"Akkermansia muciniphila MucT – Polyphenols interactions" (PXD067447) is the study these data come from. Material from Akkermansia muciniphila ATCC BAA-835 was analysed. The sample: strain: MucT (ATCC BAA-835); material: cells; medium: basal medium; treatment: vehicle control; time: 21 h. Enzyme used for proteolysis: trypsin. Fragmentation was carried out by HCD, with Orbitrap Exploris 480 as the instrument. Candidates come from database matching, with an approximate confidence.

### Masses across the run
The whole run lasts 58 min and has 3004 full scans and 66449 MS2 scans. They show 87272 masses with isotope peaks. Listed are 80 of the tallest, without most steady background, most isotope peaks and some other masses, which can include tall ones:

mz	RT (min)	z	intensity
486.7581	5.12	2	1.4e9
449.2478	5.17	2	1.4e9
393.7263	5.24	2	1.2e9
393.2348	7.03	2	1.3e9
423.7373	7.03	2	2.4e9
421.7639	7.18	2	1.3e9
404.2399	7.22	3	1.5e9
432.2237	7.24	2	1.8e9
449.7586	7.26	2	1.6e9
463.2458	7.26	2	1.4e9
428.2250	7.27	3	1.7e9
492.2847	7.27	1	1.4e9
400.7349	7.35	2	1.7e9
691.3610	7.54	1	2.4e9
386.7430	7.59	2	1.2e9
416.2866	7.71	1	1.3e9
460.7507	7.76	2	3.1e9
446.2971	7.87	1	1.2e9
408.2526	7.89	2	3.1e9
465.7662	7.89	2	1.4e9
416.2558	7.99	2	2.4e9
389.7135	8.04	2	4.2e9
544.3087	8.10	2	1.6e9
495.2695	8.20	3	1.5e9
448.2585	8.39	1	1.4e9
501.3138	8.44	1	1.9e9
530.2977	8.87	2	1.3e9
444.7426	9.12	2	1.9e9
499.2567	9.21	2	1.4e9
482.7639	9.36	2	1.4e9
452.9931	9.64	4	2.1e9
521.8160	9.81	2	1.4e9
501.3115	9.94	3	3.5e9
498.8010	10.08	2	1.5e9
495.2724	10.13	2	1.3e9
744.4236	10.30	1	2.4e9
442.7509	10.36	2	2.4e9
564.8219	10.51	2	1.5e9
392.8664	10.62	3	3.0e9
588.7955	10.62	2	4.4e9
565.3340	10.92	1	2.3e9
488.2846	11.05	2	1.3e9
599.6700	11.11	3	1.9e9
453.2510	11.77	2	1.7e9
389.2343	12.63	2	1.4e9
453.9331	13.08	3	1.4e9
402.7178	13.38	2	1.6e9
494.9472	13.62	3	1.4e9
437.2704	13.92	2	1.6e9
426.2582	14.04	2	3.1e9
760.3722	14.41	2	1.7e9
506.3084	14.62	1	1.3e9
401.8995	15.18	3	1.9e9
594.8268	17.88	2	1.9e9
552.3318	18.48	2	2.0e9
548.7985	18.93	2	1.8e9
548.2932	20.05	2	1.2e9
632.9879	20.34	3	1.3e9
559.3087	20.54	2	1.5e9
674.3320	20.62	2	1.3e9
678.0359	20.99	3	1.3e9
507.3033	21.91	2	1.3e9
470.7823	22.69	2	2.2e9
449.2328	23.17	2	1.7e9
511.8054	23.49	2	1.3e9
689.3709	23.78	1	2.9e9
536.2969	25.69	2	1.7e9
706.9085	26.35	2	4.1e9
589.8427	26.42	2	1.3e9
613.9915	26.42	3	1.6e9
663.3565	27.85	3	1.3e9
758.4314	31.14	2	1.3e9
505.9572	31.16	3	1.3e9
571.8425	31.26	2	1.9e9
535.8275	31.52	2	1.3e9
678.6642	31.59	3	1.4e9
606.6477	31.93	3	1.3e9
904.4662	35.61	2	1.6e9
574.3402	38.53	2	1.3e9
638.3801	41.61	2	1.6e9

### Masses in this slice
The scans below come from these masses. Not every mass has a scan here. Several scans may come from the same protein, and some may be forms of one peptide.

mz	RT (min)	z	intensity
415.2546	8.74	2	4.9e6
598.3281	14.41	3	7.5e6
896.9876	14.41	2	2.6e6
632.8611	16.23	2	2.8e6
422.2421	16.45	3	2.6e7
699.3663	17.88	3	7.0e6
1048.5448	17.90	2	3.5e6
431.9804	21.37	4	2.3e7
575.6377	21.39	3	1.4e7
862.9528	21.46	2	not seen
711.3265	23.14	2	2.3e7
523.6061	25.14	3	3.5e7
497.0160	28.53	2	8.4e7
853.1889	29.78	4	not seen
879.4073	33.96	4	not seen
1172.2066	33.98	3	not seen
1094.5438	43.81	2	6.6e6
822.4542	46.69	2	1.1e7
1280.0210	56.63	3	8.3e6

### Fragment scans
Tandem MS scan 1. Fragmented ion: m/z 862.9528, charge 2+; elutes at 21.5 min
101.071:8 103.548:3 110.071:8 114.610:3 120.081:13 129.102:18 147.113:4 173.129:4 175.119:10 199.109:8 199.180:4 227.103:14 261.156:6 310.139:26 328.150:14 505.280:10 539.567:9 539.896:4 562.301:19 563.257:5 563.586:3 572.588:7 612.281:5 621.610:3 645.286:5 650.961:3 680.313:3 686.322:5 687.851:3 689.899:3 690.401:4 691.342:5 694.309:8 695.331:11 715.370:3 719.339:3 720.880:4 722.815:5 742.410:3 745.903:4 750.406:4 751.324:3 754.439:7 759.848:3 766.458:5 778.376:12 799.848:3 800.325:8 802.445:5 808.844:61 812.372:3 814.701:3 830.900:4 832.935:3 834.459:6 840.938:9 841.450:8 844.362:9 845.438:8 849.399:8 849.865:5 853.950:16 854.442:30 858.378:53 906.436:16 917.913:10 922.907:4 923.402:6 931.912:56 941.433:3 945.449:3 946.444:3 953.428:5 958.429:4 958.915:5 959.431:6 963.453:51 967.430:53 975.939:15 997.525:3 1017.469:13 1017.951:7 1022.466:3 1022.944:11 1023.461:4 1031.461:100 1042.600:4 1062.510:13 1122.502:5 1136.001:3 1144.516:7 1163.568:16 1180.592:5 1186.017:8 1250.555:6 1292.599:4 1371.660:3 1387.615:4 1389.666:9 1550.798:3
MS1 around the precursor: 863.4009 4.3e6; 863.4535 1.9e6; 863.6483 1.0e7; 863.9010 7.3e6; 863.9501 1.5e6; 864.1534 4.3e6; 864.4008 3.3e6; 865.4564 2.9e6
Annotated peaks: {"y1": 175.119, "y6": 766.458, "y13++": 745.903, "b8": 858.378, "b9": 959.431, "b14": 1550.798, "y12-NH3++": 687.851, "b9-H2O": 941.433, "precursor-H2O++": 853.950, "precursor-NH3++": 854.442, "imm. Q": 101.071, "imm. H": 110.071}
Possible peptides:
1. AYVGHSGWTPPQLRR, 0.80
2. another sequence or form, 0.20
Probably mixed in: NAEQQERHEQHGGDVFAQPETVGGASEGPFNK, 4+, precursor 863.40. Ions: y1 147.113, y2 261.156, y5 562.301, y6 691.342, y7 778.376, y10 963.453, y12 1163.568, b10 1250.555, y13 1292.599, b11 1387.615, y14 1389.666

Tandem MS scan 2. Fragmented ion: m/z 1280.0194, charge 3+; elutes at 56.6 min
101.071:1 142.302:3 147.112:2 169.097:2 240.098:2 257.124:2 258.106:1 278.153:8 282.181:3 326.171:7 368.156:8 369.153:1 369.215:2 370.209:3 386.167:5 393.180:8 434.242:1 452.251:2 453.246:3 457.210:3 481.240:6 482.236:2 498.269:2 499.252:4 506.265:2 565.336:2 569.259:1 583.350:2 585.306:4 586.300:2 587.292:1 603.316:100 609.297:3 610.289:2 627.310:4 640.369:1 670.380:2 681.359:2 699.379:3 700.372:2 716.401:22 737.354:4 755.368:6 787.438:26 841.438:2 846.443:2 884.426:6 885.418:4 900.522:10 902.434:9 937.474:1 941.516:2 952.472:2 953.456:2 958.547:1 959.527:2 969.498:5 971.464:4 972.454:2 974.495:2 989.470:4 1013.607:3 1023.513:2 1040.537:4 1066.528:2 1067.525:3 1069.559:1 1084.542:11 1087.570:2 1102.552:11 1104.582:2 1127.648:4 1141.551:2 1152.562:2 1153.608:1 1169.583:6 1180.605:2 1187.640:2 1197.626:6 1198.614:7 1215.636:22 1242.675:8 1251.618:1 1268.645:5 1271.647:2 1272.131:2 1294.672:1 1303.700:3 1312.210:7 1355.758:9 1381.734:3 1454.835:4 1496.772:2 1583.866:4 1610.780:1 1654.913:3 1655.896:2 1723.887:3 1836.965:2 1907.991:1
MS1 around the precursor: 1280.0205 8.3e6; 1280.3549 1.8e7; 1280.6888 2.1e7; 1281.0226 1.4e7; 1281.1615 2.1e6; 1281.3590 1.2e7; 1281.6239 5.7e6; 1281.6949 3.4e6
Annotated peaks: {"y1": 147.112, "y2": 278.153, "y3": 393.180, "y4": 506.265, "y5": 603.316, "y6": 716.401, "y7": 787.438, "y8": 900.522, "y9": 1013.607, "y10": 1127.648, "y11": 1242.675, "y12": 1355.758, "y13": 1454.835, "y15": 1654.913, "y25++": 1312.210, "b2": 258.106, "b3": 386.167, "b4": 499.252, "b5": 627.310, "b6": 755.368, "b7": 902.434, "b8": 989.470, "b9": 1102.552, "b10": 1215.636, "y5-H2O": 585.306, "y6-NH3": 699.379, "y25-NH3++": 1303.700, "b2-H2O": 240.098, "b3-H2O": 368.156, "b4-H2O": 481.240, "b5-H2O": 609.297, "b5-NH3": 610.289, "b6-H2O": 737.354, "b7-H2O": 884.426, "b7-NH3": 885.418, "b8-H2O": 971.464, "b9-H2O": 1084.542, "b10-H2O": 1197.626, "b10-NH3": 1198.614, "b11-H2O": 1294.672, "a10": 1187.640, "internal-PA": 169.097, "internal-QQ": 257.124, "internal-IPA": 282.181, "internal-PLD": 326.171, "internal-PALS": 369.215, "internal-QQI": 370.209, "internal-PLDM": 457.210, "internal-QQIQ": 498.269, "imm. Q": 101.071}
Possible peptides:
1. EQQIQQFSLIPALSTLSGNQAEVLDNLIALPLDMK, 0.99

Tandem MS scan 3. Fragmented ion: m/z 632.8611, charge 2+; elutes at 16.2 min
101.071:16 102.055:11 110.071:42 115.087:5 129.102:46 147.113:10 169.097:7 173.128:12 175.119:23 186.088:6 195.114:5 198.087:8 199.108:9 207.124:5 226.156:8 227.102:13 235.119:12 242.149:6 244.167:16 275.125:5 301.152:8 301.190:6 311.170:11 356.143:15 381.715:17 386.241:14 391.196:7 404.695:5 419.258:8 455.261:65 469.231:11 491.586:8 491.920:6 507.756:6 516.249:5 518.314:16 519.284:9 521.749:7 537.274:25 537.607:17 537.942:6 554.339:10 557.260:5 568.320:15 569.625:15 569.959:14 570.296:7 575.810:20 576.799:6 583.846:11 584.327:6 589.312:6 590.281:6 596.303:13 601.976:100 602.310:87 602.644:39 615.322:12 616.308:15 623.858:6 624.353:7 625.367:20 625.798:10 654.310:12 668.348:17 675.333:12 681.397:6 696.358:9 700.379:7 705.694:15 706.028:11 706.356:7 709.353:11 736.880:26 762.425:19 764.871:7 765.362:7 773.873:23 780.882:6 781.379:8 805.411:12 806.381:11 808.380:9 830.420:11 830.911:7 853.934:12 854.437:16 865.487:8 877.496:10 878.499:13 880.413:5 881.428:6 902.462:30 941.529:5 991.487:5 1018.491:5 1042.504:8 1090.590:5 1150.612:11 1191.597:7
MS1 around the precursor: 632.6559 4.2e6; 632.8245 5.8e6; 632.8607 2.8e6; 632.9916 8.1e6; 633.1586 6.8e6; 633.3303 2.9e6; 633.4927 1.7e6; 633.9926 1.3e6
Annotated peaks: {"y1": 175.119, "y6": 568.320, "y7": 681.397, "y8++": 419.258, "b2": 186.088, "b8": 865.487, "b11": 1090.590, "precursor-H2O++": 623.858, "precursor-NH3++": 624.353, "imm. E": 102.055}
Possible peptides:
1. ANLERLPAPAGR, 0.90

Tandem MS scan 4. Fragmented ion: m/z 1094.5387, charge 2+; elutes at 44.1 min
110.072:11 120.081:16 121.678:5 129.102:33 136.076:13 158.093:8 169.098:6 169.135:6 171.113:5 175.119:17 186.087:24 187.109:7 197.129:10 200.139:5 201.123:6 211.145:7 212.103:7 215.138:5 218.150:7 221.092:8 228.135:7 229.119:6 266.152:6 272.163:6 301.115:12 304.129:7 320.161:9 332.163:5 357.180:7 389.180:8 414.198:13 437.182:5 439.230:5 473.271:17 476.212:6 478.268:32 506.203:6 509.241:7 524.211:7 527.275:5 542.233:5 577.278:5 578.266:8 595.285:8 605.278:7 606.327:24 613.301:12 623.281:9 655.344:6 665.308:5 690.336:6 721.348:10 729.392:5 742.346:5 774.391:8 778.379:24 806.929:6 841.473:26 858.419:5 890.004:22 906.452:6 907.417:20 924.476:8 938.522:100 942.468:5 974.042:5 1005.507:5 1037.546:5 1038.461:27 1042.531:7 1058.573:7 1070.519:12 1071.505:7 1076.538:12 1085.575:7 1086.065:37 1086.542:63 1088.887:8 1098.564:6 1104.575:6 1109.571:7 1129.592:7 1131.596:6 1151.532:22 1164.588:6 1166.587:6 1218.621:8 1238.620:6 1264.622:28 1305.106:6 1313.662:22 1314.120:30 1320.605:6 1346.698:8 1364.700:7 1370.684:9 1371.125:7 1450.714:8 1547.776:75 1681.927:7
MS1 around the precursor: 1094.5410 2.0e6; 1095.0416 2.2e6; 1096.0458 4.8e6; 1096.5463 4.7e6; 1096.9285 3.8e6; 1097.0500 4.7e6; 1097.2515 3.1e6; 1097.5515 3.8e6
Annotated peaks: {"y2": 218.150, "y4": 478.268, "y6": 606.327, "b2": 221.092, "b3": 320.161, "y1-H2O": 129.102, "y2-H2O": 200.139, "y2-NH3": 201.123, "b4-H2O": 389.180, "b5-H2O": 476.212, "b6-H2O": 623.281, "imm. F": 120.081, "imm. Y": 136.076}
Possible peptides:
1. YGVSSFPSVLLMEGNGAPYAK via the M+1 peak, 0.75
2. another sequence or form, 0.25

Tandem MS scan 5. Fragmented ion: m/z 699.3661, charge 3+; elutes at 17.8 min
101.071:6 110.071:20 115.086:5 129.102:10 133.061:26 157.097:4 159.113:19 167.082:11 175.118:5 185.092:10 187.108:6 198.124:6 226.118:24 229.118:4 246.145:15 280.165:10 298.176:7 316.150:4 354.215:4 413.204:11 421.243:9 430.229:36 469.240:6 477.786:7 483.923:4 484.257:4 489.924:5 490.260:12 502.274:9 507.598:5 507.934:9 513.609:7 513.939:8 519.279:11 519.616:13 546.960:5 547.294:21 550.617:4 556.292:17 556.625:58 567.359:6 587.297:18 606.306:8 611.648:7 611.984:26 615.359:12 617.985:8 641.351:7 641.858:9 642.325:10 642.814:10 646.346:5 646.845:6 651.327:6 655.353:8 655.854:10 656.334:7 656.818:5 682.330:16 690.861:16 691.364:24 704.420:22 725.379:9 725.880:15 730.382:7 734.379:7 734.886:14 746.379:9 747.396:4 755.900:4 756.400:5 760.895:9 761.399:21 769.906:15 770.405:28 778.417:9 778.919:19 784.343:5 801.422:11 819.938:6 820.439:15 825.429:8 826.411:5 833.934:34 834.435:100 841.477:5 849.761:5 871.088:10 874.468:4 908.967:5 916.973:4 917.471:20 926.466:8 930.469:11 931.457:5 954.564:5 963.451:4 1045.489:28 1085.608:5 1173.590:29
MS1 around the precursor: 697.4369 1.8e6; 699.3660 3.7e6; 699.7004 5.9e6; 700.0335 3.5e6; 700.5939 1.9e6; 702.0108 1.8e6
Annotated peaks: {"y1": 133.061, "y2": 246.145, "y4": 430.229, "b5": 567.359, "b6": 704.420, "b7": 841.477, "b7++": 421.243, "b8": 954.564, "b8++": 477.786, "b9": 1085.608, "b11++": 655.353, "b13++": 734.379, "b14++": 769.906, "b15++": 833.934, "y2-NH3": 229.118, "y3-NH3": 316.150, "y4-NH3": 413.204, "b11-H2O++": 646.346, "b13-H2O++": 725.379, "b13-NH3++": 725.880, "b14-H2O++": 760.895, "b17-H2O++": 916.973, "b17-NH3++": 917.471, "internal-LSP-H2O": 280.165, "internal-LSP": 298.176, "imm. Q": 101.071, "imm. H": 110.071, "b11-H2O++ isotope": 646.845, "b11++ isotope": 655.854}
Possible peptides:
1. RLSPLHHIMSHASAQPSLN, 0.99

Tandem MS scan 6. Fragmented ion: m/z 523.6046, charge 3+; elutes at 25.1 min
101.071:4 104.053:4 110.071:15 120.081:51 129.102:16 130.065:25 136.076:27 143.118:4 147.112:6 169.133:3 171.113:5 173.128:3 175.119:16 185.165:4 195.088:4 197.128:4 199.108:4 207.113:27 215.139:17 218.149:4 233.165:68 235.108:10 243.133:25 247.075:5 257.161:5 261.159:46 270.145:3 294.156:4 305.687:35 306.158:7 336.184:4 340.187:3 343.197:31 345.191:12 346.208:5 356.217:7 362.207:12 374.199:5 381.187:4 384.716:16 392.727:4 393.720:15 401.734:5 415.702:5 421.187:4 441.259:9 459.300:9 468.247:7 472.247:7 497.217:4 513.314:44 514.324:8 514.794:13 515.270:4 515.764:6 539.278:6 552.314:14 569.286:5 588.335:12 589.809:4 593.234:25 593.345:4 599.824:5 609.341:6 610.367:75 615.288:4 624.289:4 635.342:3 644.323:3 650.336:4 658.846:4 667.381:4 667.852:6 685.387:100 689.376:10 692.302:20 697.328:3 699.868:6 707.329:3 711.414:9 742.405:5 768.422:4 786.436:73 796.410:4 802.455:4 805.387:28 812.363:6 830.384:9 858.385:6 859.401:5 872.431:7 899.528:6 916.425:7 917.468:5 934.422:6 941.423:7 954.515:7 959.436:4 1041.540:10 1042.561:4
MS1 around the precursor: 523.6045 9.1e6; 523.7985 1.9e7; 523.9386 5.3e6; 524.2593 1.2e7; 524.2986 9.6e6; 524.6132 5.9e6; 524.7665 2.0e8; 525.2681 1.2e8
Annotated peaks: {"y1": 175.119, "y4": 513.314, "y4++": 257.161, "y5": 610.367, "y5++": 305.687, "y6": 711.414, "y8": 954.515, "y9": 1041.540, "y10++": 589.809, "y12++": 667.852, "b2": 235.108, "b6": 615.288, "b8": 858.385, "b9": 959.436, "y5-NH3": 593.345, "y12-H2O++": 658.846, "b9-H2O": 941.423, "a2": 207.113, "internal-VGH": 294.156, "internal-VGHS": 381.187, "imm. Q": 101.071, "imm. H": 110.071, "imm. Y": 136.076}
Possible peptides:
1. AYVGHSGWTPPQLR, 0.99
Probably mixed in: FLTPELQAK, 2+, precursor 523.80. Ions: y1 147.112, y2 218.149, b2 261.159, y3 346.208, b3 362.207, y5 588.335, y6 685.387, y7 786.436

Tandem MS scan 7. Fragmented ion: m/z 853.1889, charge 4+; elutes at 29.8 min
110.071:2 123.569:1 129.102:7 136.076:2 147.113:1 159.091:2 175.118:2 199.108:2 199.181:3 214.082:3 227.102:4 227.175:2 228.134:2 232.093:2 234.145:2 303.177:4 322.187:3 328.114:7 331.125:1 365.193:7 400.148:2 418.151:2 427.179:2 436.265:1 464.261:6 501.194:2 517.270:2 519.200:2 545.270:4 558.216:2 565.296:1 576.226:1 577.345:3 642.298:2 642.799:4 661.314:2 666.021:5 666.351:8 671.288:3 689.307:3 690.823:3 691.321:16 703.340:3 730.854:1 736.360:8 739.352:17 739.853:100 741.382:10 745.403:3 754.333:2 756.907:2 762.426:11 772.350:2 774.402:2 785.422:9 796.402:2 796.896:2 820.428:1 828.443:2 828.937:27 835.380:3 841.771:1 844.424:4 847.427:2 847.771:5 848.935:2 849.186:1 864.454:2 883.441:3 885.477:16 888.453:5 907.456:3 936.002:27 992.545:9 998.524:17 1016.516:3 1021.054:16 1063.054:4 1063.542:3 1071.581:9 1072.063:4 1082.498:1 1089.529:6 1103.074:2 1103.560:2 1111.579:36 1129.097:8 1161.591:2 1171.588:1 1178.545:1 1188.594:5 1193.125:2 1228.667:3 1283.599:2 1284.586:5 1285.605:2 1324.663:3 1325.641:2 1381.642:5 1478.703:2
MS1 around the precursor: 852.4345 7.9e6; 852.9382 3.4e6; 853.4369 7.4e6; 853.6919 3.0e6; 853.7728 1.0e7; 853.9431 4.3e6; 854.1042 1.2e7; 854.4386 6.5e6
Annotated peaks: {"y1": 175.118, "y2": 322.187, "y6": 736.360, "y7": 864.454, "y14++": 828.443, "y15++": 885.477, "y17++": 998.524, "y17+++": 666.021, "y18++": 1063.054, "y19++": 1111.579, "y19+++": 741.382, "y20+++": 774.402, "y23++": 1324.663, "y23+++": 883.441, "y28++++": 796.402, "b2": 228.134, "b3": 365.193, "b4": 464.261, "b5": 577.345, "b7": 762.426, "b10": 1089.529, "b10++": 545.270, "b11": 1188.594, "y7-NH3": 847.427, "y9-H2O": 1103.560, "y19-NH3++": 1103.074, "b7-NH3": 745.403, "b11-NH3": 1171.588, "a4": 436.265, "precursor-NH3++++": 848.935, "internal-PDD": 328.114, "internal-PDDV": 427.179, "imm. H": 110.071, "imm. W": 159.091, "y17+++ isotope": 666.351, "precursor-NH3++++ isotope": 849.186}
Possible peptides:
1. INHVLNAPDDVPEPENPRIPAAWKGEVEFR, 0.99
Probably mixed in: SSGADTGLTISGGNLVLQGKADVDGAR, 3+, precursor 853.77. Ions: b3 232.093, y3 303.177, y5 517.270, b6 519.200, b7 576.226, b8 689.307, y7 703.340, y9 888.453, y10 1016.516, y12 1228.667

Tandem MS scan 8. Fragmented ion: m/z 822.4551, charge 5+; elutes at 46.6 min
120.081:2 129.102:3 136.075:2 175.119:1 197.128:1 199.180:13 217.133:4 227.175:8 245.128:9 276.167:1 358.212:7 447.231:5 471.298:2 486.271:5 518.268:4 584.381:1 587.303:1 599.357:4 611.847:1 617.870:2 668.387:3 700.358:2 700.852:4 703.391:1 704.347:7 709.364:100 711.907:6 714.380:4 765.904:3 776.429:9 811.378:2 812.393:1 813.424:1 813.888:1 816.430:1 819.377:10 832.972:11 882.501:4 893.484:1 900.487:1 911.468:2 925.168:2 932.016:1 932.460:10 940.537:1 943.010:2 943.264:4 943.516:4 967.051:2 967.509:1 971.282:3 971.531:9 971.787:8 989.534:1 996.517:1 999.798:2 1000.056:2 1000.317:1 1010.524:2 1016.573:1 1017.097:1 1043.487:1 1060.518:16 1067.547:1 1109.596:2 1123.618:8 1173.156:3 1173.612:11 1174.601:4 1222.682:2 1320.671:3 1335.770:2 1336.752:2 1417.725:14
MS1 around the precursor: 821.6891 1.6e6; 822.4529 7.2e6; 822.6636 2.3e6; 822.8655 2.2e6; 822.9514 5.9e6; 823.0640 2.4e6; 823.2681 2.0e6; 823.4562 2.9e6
Annotated peaks: nothing assigned
Possible peptides: none found
Several fragments fit a peptide of similar m/z: IIPFIQLDWAGNTR, 2+, precursor 822.45. Ions: y1 175.119, b2 227.175, y2 276.167, y4 447.231, b4 471.298, y5 518.268, b5 584.381, y6 704.347, y7 819.377, y8 932.460, y9 1060.518, y11 1320.671, y12 1417.725

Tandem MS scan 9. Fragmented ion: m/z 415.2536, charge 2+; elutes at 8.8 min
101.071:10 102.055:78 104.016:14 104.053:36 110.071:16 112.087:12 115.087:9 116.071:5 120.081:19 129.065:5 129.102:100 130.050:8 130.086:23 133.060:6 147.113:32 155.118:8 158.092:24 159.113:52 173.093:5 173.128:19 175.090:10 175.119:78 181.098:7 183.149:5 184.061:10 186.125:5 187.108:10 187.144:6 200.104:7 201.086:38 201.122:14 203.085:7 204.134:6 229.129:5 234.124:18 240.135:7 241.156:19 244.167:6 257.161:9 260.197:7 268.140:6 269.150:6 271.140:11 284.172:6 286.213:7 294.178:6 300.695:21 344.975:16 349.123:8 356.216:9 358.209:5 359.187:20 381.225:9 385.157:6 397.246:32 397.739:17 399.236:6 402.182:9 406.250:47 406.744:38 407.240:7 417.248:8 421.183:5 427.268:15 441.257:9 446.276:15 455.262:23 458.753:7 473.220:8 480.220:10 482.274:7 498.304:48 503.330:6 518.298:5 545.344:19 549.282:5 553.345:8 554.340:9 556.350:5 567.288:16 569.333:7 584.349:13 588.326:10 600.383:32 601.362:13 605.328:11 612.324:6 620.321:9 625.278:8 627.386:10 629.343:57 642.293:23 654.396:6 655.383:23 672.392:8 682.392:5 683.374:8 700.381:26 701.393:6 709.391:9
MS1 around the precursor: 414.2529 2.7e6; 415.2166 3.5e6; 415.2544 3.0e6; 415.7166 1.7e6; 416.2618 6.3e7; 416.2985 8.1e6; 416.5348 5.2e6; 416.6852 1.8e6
Annotated peaks: {"y1": 175.119, "y4": 446.276, "y5": 545.344, "b5": 584.349, "b6": 655.383, "y1-NH3": 158.092, "y2-NH3": 229.129, "b2-NH3": 268.140, "a1": 101.071, "precursor-H2O++": 406.250, "precursor-NH3++": 406.744, "imm. R-NH3": 112.087}
Possible peptides:
1. QRVSLAR, 0.95

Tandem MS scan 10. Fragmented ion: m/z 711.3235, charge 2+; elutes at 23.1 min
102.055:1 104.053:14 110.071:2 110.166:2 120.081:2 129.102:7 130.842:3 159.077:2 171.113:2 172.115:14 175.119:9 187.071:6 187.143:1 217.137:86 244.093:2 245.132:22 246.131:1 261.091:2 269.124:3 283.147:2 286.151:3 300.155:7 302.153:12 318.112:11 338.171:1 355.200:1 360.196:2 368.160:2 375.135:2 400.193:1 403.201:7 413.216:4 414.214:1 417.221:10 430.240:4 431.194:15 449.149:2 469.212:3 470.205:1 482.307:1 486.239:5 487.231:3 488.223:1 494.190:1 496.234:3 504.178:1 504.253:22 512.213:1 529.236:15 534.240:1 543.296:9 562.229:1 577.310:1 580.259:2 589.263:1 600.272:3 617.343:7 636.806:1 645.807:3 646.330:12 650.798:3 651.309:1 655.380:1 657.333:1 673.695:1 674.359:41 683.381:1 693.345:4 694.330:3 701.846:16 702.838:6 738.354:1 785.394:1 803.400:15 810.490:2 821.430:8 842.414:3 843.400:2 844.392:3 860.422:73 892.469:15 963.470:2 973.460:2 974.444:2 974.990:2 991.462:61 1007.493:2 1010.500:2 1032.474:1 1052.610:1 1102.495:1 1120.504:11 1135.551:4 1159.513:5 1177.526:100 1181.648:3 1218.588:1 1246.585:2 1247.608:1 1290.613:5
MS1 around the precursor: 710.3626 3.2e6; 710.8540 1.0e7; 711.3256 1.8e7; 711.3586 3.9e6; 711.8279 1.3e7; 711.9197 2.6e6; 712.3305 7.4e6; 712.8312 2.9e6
Annotated peaks: {"y1": 175.119, "y3": 360.196, "y4": 417.221, "y5": 504.253, "y7": 674.359, "y8": 803.400, "y9": 860.422, "y10": 991.462, "y10++": 496.234, "y11": 1120.504, "y12": 1177.526, "y12++": 589.263, "y13": 1290.613, "y13++": 645.807, "b2": 245.132, "b3": 302.153, "b4": 431.194, "y2-NH3": 286.151, "y4-NH3": 400.193, "y5-H2O": 486.239, "y7-NH3": 657.333, "y8-H2O": 785.394, "y9-H2O": 842.414, "y9-NH3": 843.400, "y10-H2O": 973.460, "y10-NH3": 974.444, "y11-H2O": 1102.495, "y12-H2O": 1159.513, "y12-H2O++": 580.259, "y13-H2O++": 636.806, "a2": 217.137, "a4": 403.201, "internal-GE-CO": 159.077, "internal-IG": 171.113, "internal-GE": 187.071, "internal-GEG": 244.093, "internal-EM": 261.091, "internal-IGE": 300.155, "internal-GEM": 318.112, "internal-GEMG": 375.135, "imm. E": 102.055, "imm. M": 104.053}
Possible peptides:
1. MIGEMGEGLSGGQR, 0.90
Probably mixed in: ERQDAPFFPSAR, 2+, precursor 710.85. Ions: y4 430.240, b4 529.236, y5 577.310, b5 600.272, y7 821.430, b7 844.392, y8 892.469, y9 1007.493, y10 1135.551, b11 1246.585

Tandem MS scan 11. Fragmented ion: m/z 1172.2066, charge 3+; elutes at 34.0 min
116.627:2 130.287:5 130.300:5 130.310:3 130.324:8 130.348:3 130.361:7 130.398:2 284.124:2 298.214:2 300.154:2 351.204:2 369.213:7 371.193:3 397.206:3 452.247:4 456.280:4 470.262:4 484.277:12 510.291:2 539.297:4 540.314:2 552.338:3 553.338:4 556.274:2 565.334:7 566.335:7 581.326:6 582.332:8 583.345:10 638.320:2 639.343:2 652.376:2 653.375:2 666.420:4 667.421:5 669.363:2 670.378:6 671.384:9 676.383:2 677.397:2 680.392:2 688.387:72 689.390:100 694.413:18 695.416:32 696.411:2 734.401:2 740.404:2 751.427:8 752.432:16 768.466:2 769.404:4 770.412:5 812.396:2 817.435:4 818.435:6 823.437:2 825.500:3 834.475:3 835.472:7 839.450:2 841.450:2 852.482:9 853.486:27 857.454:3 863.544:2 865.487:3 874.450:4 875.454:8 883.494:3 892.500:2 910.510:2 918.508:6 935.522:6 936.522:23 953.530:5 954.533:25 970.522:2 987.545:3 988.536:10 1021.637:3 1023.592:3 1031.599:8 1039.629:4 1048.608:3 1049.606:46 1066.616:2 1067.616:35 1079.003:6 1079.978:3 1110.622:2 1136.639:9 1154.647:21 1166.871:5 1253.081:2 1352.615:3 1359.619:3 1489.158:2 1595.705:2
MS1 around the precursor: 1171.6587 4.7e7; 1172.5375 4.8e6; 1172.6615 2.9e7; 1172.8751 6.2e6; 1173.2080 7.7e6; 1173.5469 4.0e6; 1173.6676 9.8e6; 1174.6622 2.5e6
Annotated peaks: {"y12": 1359.619, "y25++": 1352.615, "b5": 539.297, "b8-H2O++": 397.206}
Possible peptides:
1. IGRPDASNAEVEEAGRMSAVDSFINETGEGYSR, 0.60
2. another sequence or form, 0.40

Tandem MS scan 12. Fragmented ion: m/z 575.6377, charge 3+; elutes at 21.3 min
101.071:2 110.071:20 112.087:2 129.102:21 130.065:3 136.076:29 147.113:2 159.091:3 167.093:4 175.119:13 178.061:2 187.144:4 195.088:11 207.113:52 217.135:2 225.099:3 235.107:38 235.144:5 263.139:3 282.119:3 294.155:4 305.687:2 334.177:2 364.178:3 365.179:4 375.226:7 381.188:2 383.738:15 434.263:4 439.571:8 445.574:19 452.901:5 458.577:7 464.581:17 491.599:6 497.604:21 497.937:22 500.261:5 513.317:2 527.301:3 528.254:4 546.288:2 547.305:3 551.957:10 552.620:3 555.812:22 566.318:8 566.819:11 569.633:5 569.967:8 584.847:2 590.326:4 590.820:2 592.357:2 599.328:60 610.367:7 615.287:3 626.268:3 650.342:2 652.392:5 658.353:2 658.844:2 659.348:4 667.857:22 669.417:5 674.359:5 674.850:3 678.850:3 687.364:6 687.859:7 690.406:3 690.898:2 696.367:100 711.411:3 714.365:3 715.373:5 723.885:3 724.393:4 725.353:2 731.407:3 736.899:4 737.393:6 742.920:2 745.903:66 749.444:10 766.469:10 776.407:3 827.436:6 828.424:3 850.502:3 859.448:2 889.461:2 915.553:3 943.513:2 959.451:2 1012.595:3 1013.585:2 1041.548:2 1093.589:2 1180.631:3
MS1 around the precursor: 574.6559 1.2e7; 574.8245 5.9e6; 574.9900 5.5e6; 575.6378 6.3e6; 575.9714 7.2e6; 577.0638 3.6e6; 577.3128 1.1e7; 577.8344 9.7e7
Relative to scan 6, this peptide measures about 156.10 Da heavier. Shared peaks include scan 6's b2, b6 and y1. Shifted by that mass, divided by the ion's charge: that scan's y4 to 669.417 (y5 here), y5 to 766.469 (y6 here), y5++ to 383.738 (y6++ here), y10++ to 667.857 (y11++ here), y12++ to 745.903 (y13++ here).
Annotated peaks: {"y1": 175.119, "y5": 669.417, "y6": 766.469, "y6++": 383.738, "y7++": 434.263, "y8++": 527.301, "y9++": 555.812, "y10++": 599.328, "y11++": 667.857, "y12++": 696.367, "y12+++": 464.581, "y13++": 745.903, "y13+++": 497.604, "y14++": 827.436, "y14+++": 551.957, "b2": 235.107, "b3": 334.177, "b5": 528.254, "b6": 615.287, "y5-NH3": 652.392, "y6-NH3": 749.444, "y6-NH3++": 375.226, "y9-NH3": 1093.589, "y10-NH3": 1180.631, "y10-H2O++": 590.326, "y10-NH3++": 590.820, "y11-NH3++": 659.348, "y12-H2O++": 687.364, "y12-NH3++": 687.859, "y13-H2O++": 736.899, "y13-NH3++": 737.393, "a2": 207.113, "a5": 500.261, "precursor-H2O+++": 569.633, "precursor-NH3+++": 569.967, "internal-GH-CO": 167.093, "internal-GH": 195.088, "internal-HS": 225.099, "internal-YV-CO": 235.144, "internal-YV": 263.139, "internal-GHS": 282.119, "internal-VGH": 294.155, "internal-VGHS": 381.188, "internal-PPQLR": 592.357, "imm. Q": 101.071, "imm. H": 110.071, "imm. R-NH3": 112.087, "imm. Y": 136.076, "imm. W": 159.091, "y13+++ isotope": 497.937}
Possible peptides:
1. AYVGHSGWTPPQLRR, 0.99

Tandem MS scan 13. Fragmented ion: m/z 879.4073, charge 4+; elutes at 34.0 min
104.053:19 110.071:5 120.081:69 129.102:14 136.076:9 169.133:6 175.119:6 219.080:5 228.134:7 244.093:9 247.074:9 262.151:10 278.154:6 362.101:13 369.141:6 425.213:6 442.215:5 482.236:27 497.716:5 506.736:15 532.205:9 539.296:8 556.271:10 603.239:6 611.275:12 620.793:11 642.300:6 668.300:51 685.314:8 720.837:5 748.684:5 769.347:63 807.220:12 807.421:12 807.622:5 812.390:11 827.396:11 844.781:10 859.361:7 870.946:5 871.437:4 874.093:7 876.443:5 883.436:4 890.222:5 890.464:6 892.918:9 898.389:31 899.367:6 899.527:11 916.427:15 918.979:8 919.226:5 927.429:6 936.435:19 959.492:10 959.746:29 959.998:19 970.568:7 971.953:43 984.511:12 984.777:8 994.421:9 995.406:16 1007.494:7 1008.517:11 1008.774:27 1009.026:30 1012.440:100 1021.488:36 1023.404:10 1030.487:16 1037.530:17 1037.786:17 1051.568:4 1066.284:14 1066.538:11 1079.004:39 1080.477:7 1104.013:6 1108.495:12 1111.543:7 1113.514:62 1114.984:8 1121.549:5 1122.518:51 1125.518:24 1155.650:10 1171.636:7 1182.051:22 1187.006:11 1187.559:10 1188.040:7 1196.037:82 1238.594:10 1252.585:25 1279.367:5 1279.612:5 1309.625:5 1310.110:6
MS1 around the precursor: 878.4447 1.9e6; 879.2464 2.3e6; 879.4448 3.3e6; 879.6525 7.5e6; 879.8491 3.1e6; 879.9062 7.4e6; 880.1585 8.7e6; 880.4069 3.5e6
Annotated peaks: {"y1": 175.119, "y2": 262.151, "y3": 425.213, "y4": 482.236, "y5": 611.275, "y6": 668.300, "y7": 769.347, "y8": 898.389, "y9": 1012.440, "y10": 1125.518, "b5": 539.296, "y9-H2O": 994.421, "y9-NH3": 995.406, "y9-H2O++": 497.716, "y10-NH3": 1108.495, "b18-NH3++": 927.429, "b22-NH3++": 1113.514, "internal-GEG": 244.093, "imm. M": 104.053, "imm. F": 120.081, "imm. Y": 136.076}
Possible peptides:
1. IGRPDASNAEVEEAGRMSAVDSFINETGEGYSR, 0.90

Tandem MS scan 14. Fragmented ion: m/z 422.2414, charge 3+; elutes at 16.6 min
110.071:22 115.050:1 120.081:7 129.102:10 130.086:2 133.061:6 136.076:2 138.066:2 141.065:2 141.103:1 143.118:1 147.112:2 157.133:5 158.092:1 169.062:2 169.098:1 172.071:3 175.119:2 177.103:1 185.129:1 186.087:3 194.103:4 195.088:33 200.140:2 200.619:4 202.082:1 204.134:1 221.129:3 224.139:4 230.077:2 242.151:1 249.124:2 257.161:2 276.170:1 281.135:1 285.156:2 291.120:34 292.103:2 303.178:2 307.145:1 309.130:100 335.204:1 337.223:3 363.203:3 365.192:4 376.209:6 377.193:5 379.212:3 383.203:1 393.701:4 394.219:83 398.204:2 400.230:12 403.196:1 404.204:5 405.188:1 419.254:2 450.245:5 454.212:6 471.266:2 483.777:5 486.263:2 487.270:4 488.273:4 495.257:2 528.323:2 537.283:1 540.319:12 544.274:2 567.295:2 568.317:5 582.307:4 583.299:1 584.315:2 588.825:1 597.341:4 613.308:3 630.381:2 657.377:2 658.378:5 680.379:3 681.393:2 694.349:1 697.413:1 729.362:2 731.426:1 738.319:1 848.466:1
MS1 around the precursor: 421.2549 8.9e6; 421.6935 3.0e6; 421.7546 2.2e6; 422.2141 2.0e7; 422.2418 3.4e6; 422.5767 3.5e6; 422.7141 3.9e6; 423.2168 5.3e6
The same neutral mass as scan 3, at another charge and at about the same time. The peaks in common include that scan's b2, y1, y6 and y8++.
Annotated peaks: {"y1": 175.119, "y3": 303.178, "y4": 400.230, "y4++": 200.619, "y5": 471.266, "y6": 568.317, "y8++": 419.254, "y9++": 483.777, "y10++": 540.319, "y11++": 597.341, "b2": 186.087, "b5": 584.315, "y4-NH3": 383.203, "y11-NH3++": 588.825, "b2-NH3": 169.062, "b6-NH3": 680.379, "b8-NH3": 848.466, "a2": 158.092}
Possible peptides:
1. ANLERLPAPAGR, 0.90

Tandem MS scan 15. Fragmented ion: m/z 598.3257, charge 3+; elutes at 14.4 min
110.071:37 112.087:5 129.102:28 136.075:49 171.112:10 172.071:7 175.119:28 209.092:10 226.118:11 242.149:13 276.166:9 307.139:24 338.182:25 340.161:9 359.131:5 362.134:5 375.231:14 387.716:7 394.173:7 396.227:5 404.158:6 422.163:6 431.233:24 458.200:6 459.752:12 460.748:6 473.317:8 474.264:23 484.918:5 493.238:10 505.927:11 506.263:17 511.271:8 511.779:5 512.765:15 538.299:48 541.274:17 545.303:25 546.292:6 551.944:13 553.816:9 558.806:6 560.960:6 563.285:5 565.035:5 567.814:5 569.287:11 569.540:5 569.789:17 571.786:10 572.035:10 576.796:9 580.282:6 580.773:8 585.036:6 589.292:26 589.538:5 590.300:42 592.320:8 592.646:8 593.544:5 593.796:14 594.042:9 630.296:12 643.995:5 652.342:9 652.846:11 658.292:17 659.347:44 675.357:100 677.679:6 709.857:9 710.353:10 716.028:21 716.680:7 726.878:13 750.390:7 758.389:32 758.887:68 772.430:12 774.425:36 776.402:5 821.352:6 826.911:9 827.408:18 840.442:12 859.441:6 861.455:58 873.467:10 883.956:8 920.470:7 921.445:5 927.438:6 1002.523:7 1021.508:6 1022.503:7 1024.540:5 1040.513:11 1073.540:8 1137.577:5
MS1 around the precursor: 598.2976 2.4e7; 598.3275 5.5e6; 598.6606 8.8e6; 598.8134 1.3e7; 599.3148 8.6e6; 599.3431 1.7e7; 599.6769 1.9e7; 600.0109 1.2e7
Annotated peaks: {"y1": 175.119, "y4": 474.264, "y5": 545.303, "y6": 659.347, "y7": 772.430, "y8": 873.467, "y9": 1002.523, "y10": 1073.540, "y13++": 726.878, "y14++": 776.402, "y16++": 840.442, "b2": 171.112, "b3": 242.149, "b6": 592.320, "b8++": 396.227, "b9++": 460.748, "b10++": 511.271, "b11++": 567.814, "b8-NH3": 774.425, "b8-NH3++": 387.716, "b11-H2O++": 558.806, "precursor-NH3+++": 592.646, "imm. H": 110.071, "imm. R-NH3": 112.087}
Possible peptides:
1. LGAVHNKAETLNAGLER, 0.99

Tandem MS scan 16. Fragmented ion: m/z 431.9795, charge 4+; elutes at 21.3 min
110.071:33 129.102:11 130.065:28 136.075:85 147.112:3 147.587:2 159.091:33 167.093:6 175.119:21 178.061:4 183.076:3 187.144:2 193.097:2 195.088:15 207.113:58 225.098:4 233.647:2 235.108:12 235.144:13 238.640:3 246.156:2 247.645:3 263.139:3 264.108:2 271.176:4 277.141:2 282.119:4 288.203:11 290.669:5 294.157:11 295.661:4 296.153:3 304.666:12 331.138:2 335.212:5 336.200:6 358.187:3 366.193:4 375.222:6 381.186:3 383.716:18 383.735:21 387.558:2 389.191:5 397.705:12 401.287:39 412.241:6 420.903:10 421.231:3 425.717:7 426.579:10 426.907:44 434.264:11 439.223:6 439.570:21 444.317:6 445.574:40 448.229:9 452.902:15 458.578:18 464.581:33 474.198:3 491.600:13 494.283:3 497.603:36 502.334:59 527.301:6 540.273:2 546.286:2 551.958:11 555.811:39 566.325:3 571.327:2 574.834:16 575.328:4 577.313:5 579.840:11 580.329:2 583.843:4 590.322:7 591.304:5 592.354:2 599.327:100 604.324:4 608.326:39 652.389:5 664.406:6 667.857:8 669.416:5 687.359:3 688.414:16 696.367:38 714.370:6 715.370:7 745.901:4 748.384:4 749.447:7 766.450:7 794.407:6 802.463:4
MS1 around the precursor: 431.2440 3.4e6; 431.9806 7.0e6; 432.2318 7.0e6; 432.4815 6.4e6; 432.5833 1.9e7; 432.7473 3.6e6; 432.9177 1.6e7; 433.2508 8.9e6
Same neutral mass as scan 12, in a different charge state and at about the same time. Shared peaks include scan 12's y9++, y10++, y11++, y12++, y12+++, y13++, y13+++ and y14+++.
Annotated peaks: {"y1": 175.119, "y5": 669.416, "y5++": 335.212, "y6++": 383.735, "y7++": 434.264, "y8++": 527.301, "y9++": 555.811, "y10++": 599.327, "y11++": 667.857, "y11+++": 445.574, "y12++": 696.367, "y12+++": 464.581, "y13++": 745.901, "y13+++": 497.603, "y14+++": 551.958, "b2": 235.108, "y5-NH3": 652.389, "y6-NH3": 749.447, "y6-NH3++": 375.222, "y10-H2O++": 590.322, "y12-H2O++": 687.359, "a2": 207.113, "internal-GH-CO": 167.093, "internal-GH": 195.088, "internal-HS": 225.098, "internal-YV-CO": 235.144, "internal-YV": 263.139, "internal-GHS-H2O": 264.108, "internal-GHS": 282.119, "internal-VGH": 294.157, "internal-SGW": 331.138, "internal-VGHS": 381.186, "internal-PPQLR": 592.354, "imm. H": 110.071, "imm. Y": 136.075, "imm. W": 159.091}
Possible peptides:
1. AYVGHSGWTPPQLRR, 0.98
Probably mixed in: HRVTNWTLLR, 3+, precursor 432.58. Ions: y2 288.203, y3 401.287, b4 494.283, y4 502.334, b5 608.326, y5 688.414, b6 794.407

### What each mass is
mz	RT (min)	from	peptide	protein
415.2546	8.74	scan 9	QRVSLAR	ABC transporter related (B2ULV7)
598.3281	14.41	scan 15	LGAVHNKAETLNAGLER	ABC transporter related (B2ULV7)
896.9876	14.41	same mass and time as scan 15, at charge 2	LGAVHNKAETLNAGLER	ABC transporter related (B2ULV7)
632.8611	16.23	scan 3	ANLERLPAPAGR	L-fucose transporter (B2UN40)
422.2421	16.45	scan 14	ANLERLPAPAGR	L-fucose transporter (B2UN40)
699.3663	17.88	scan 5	RLSPLHHIMSHASAQPSLN	YqgE/AlgH family protein (B2UMM6)
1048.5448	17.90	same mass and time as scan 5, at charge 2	RLSPLHHIMSHASAQPSLN	YqgE/AlgH family protein (B2UMM6)
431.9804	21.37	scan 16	AYVGHSGWTPPQLRR	YqgE/AlgH family protein (B2UMM6)
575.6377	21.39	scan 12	AYVGHSGWTPPQLRR	YqgE/AlgH family protein (B2UMM6)
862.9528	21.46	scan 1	AYVGHSGWTPPQLRR (uncertain)	YqgE/AlgH family protein (B2UMM6), if the peptide is right
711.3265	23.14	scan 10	MIGEMGEGLSGGQR	ABC transporter related (B2ULV7)
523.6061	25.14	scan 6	AYVGHSGWTPPQLR	YqgE/AlgH family protein (B2UMM6)
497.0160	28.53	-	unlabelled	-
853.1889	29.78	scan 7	INHVLNAPDDVPEPENPRIPAAWKGEVEFR	ABC transporter related (B2ULV7)
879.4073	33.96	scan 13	IGRPDASNAEVEEAGRMSAVDSFINETGEGYSR	a variant or close relative of ABC transporter related (B2ULV7)
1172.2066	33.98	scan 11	IGRPDASNAEVEEAGRMSAVDSFINETGEGYSR (uncertain)	a variant or close relative of ABC transporter related (B2ULV7), if the peptide is right
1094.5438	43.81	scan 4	YGVSSFPSVLLMEGNGAPYAK via the M+1 peak (uncertain)	Thioredoxin domain (B2UN47), if the peptide is right
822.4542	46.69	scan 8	unlabelled	-
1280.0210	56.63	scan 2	EQQIQQFSLIPALSTLSGNQAEVLDNLIALPLDMK	L-fucose transporter (B2UN40)

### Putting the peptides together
- Scans 2, 3 and 14: 2 peptides of L-fucose transporter (Amuc_1833, B2UN40). These scans cover residues 547-593 of its 644 residues.
- Scans 5, 6, 12 and 16: 3 peptides of YqgE/AlgH family protein (Amuc_1764, B2UMM6). These scans cover residues 123-137 and 169-187 of its 187 residues. Scan 1 may belong here too.
- Scans 7, 9, 10, 13 and 15: 5 peptides of ABC transporter related (Amuc_0157, B2ULV7) or of its close relatives. Scan 11 may belong here too.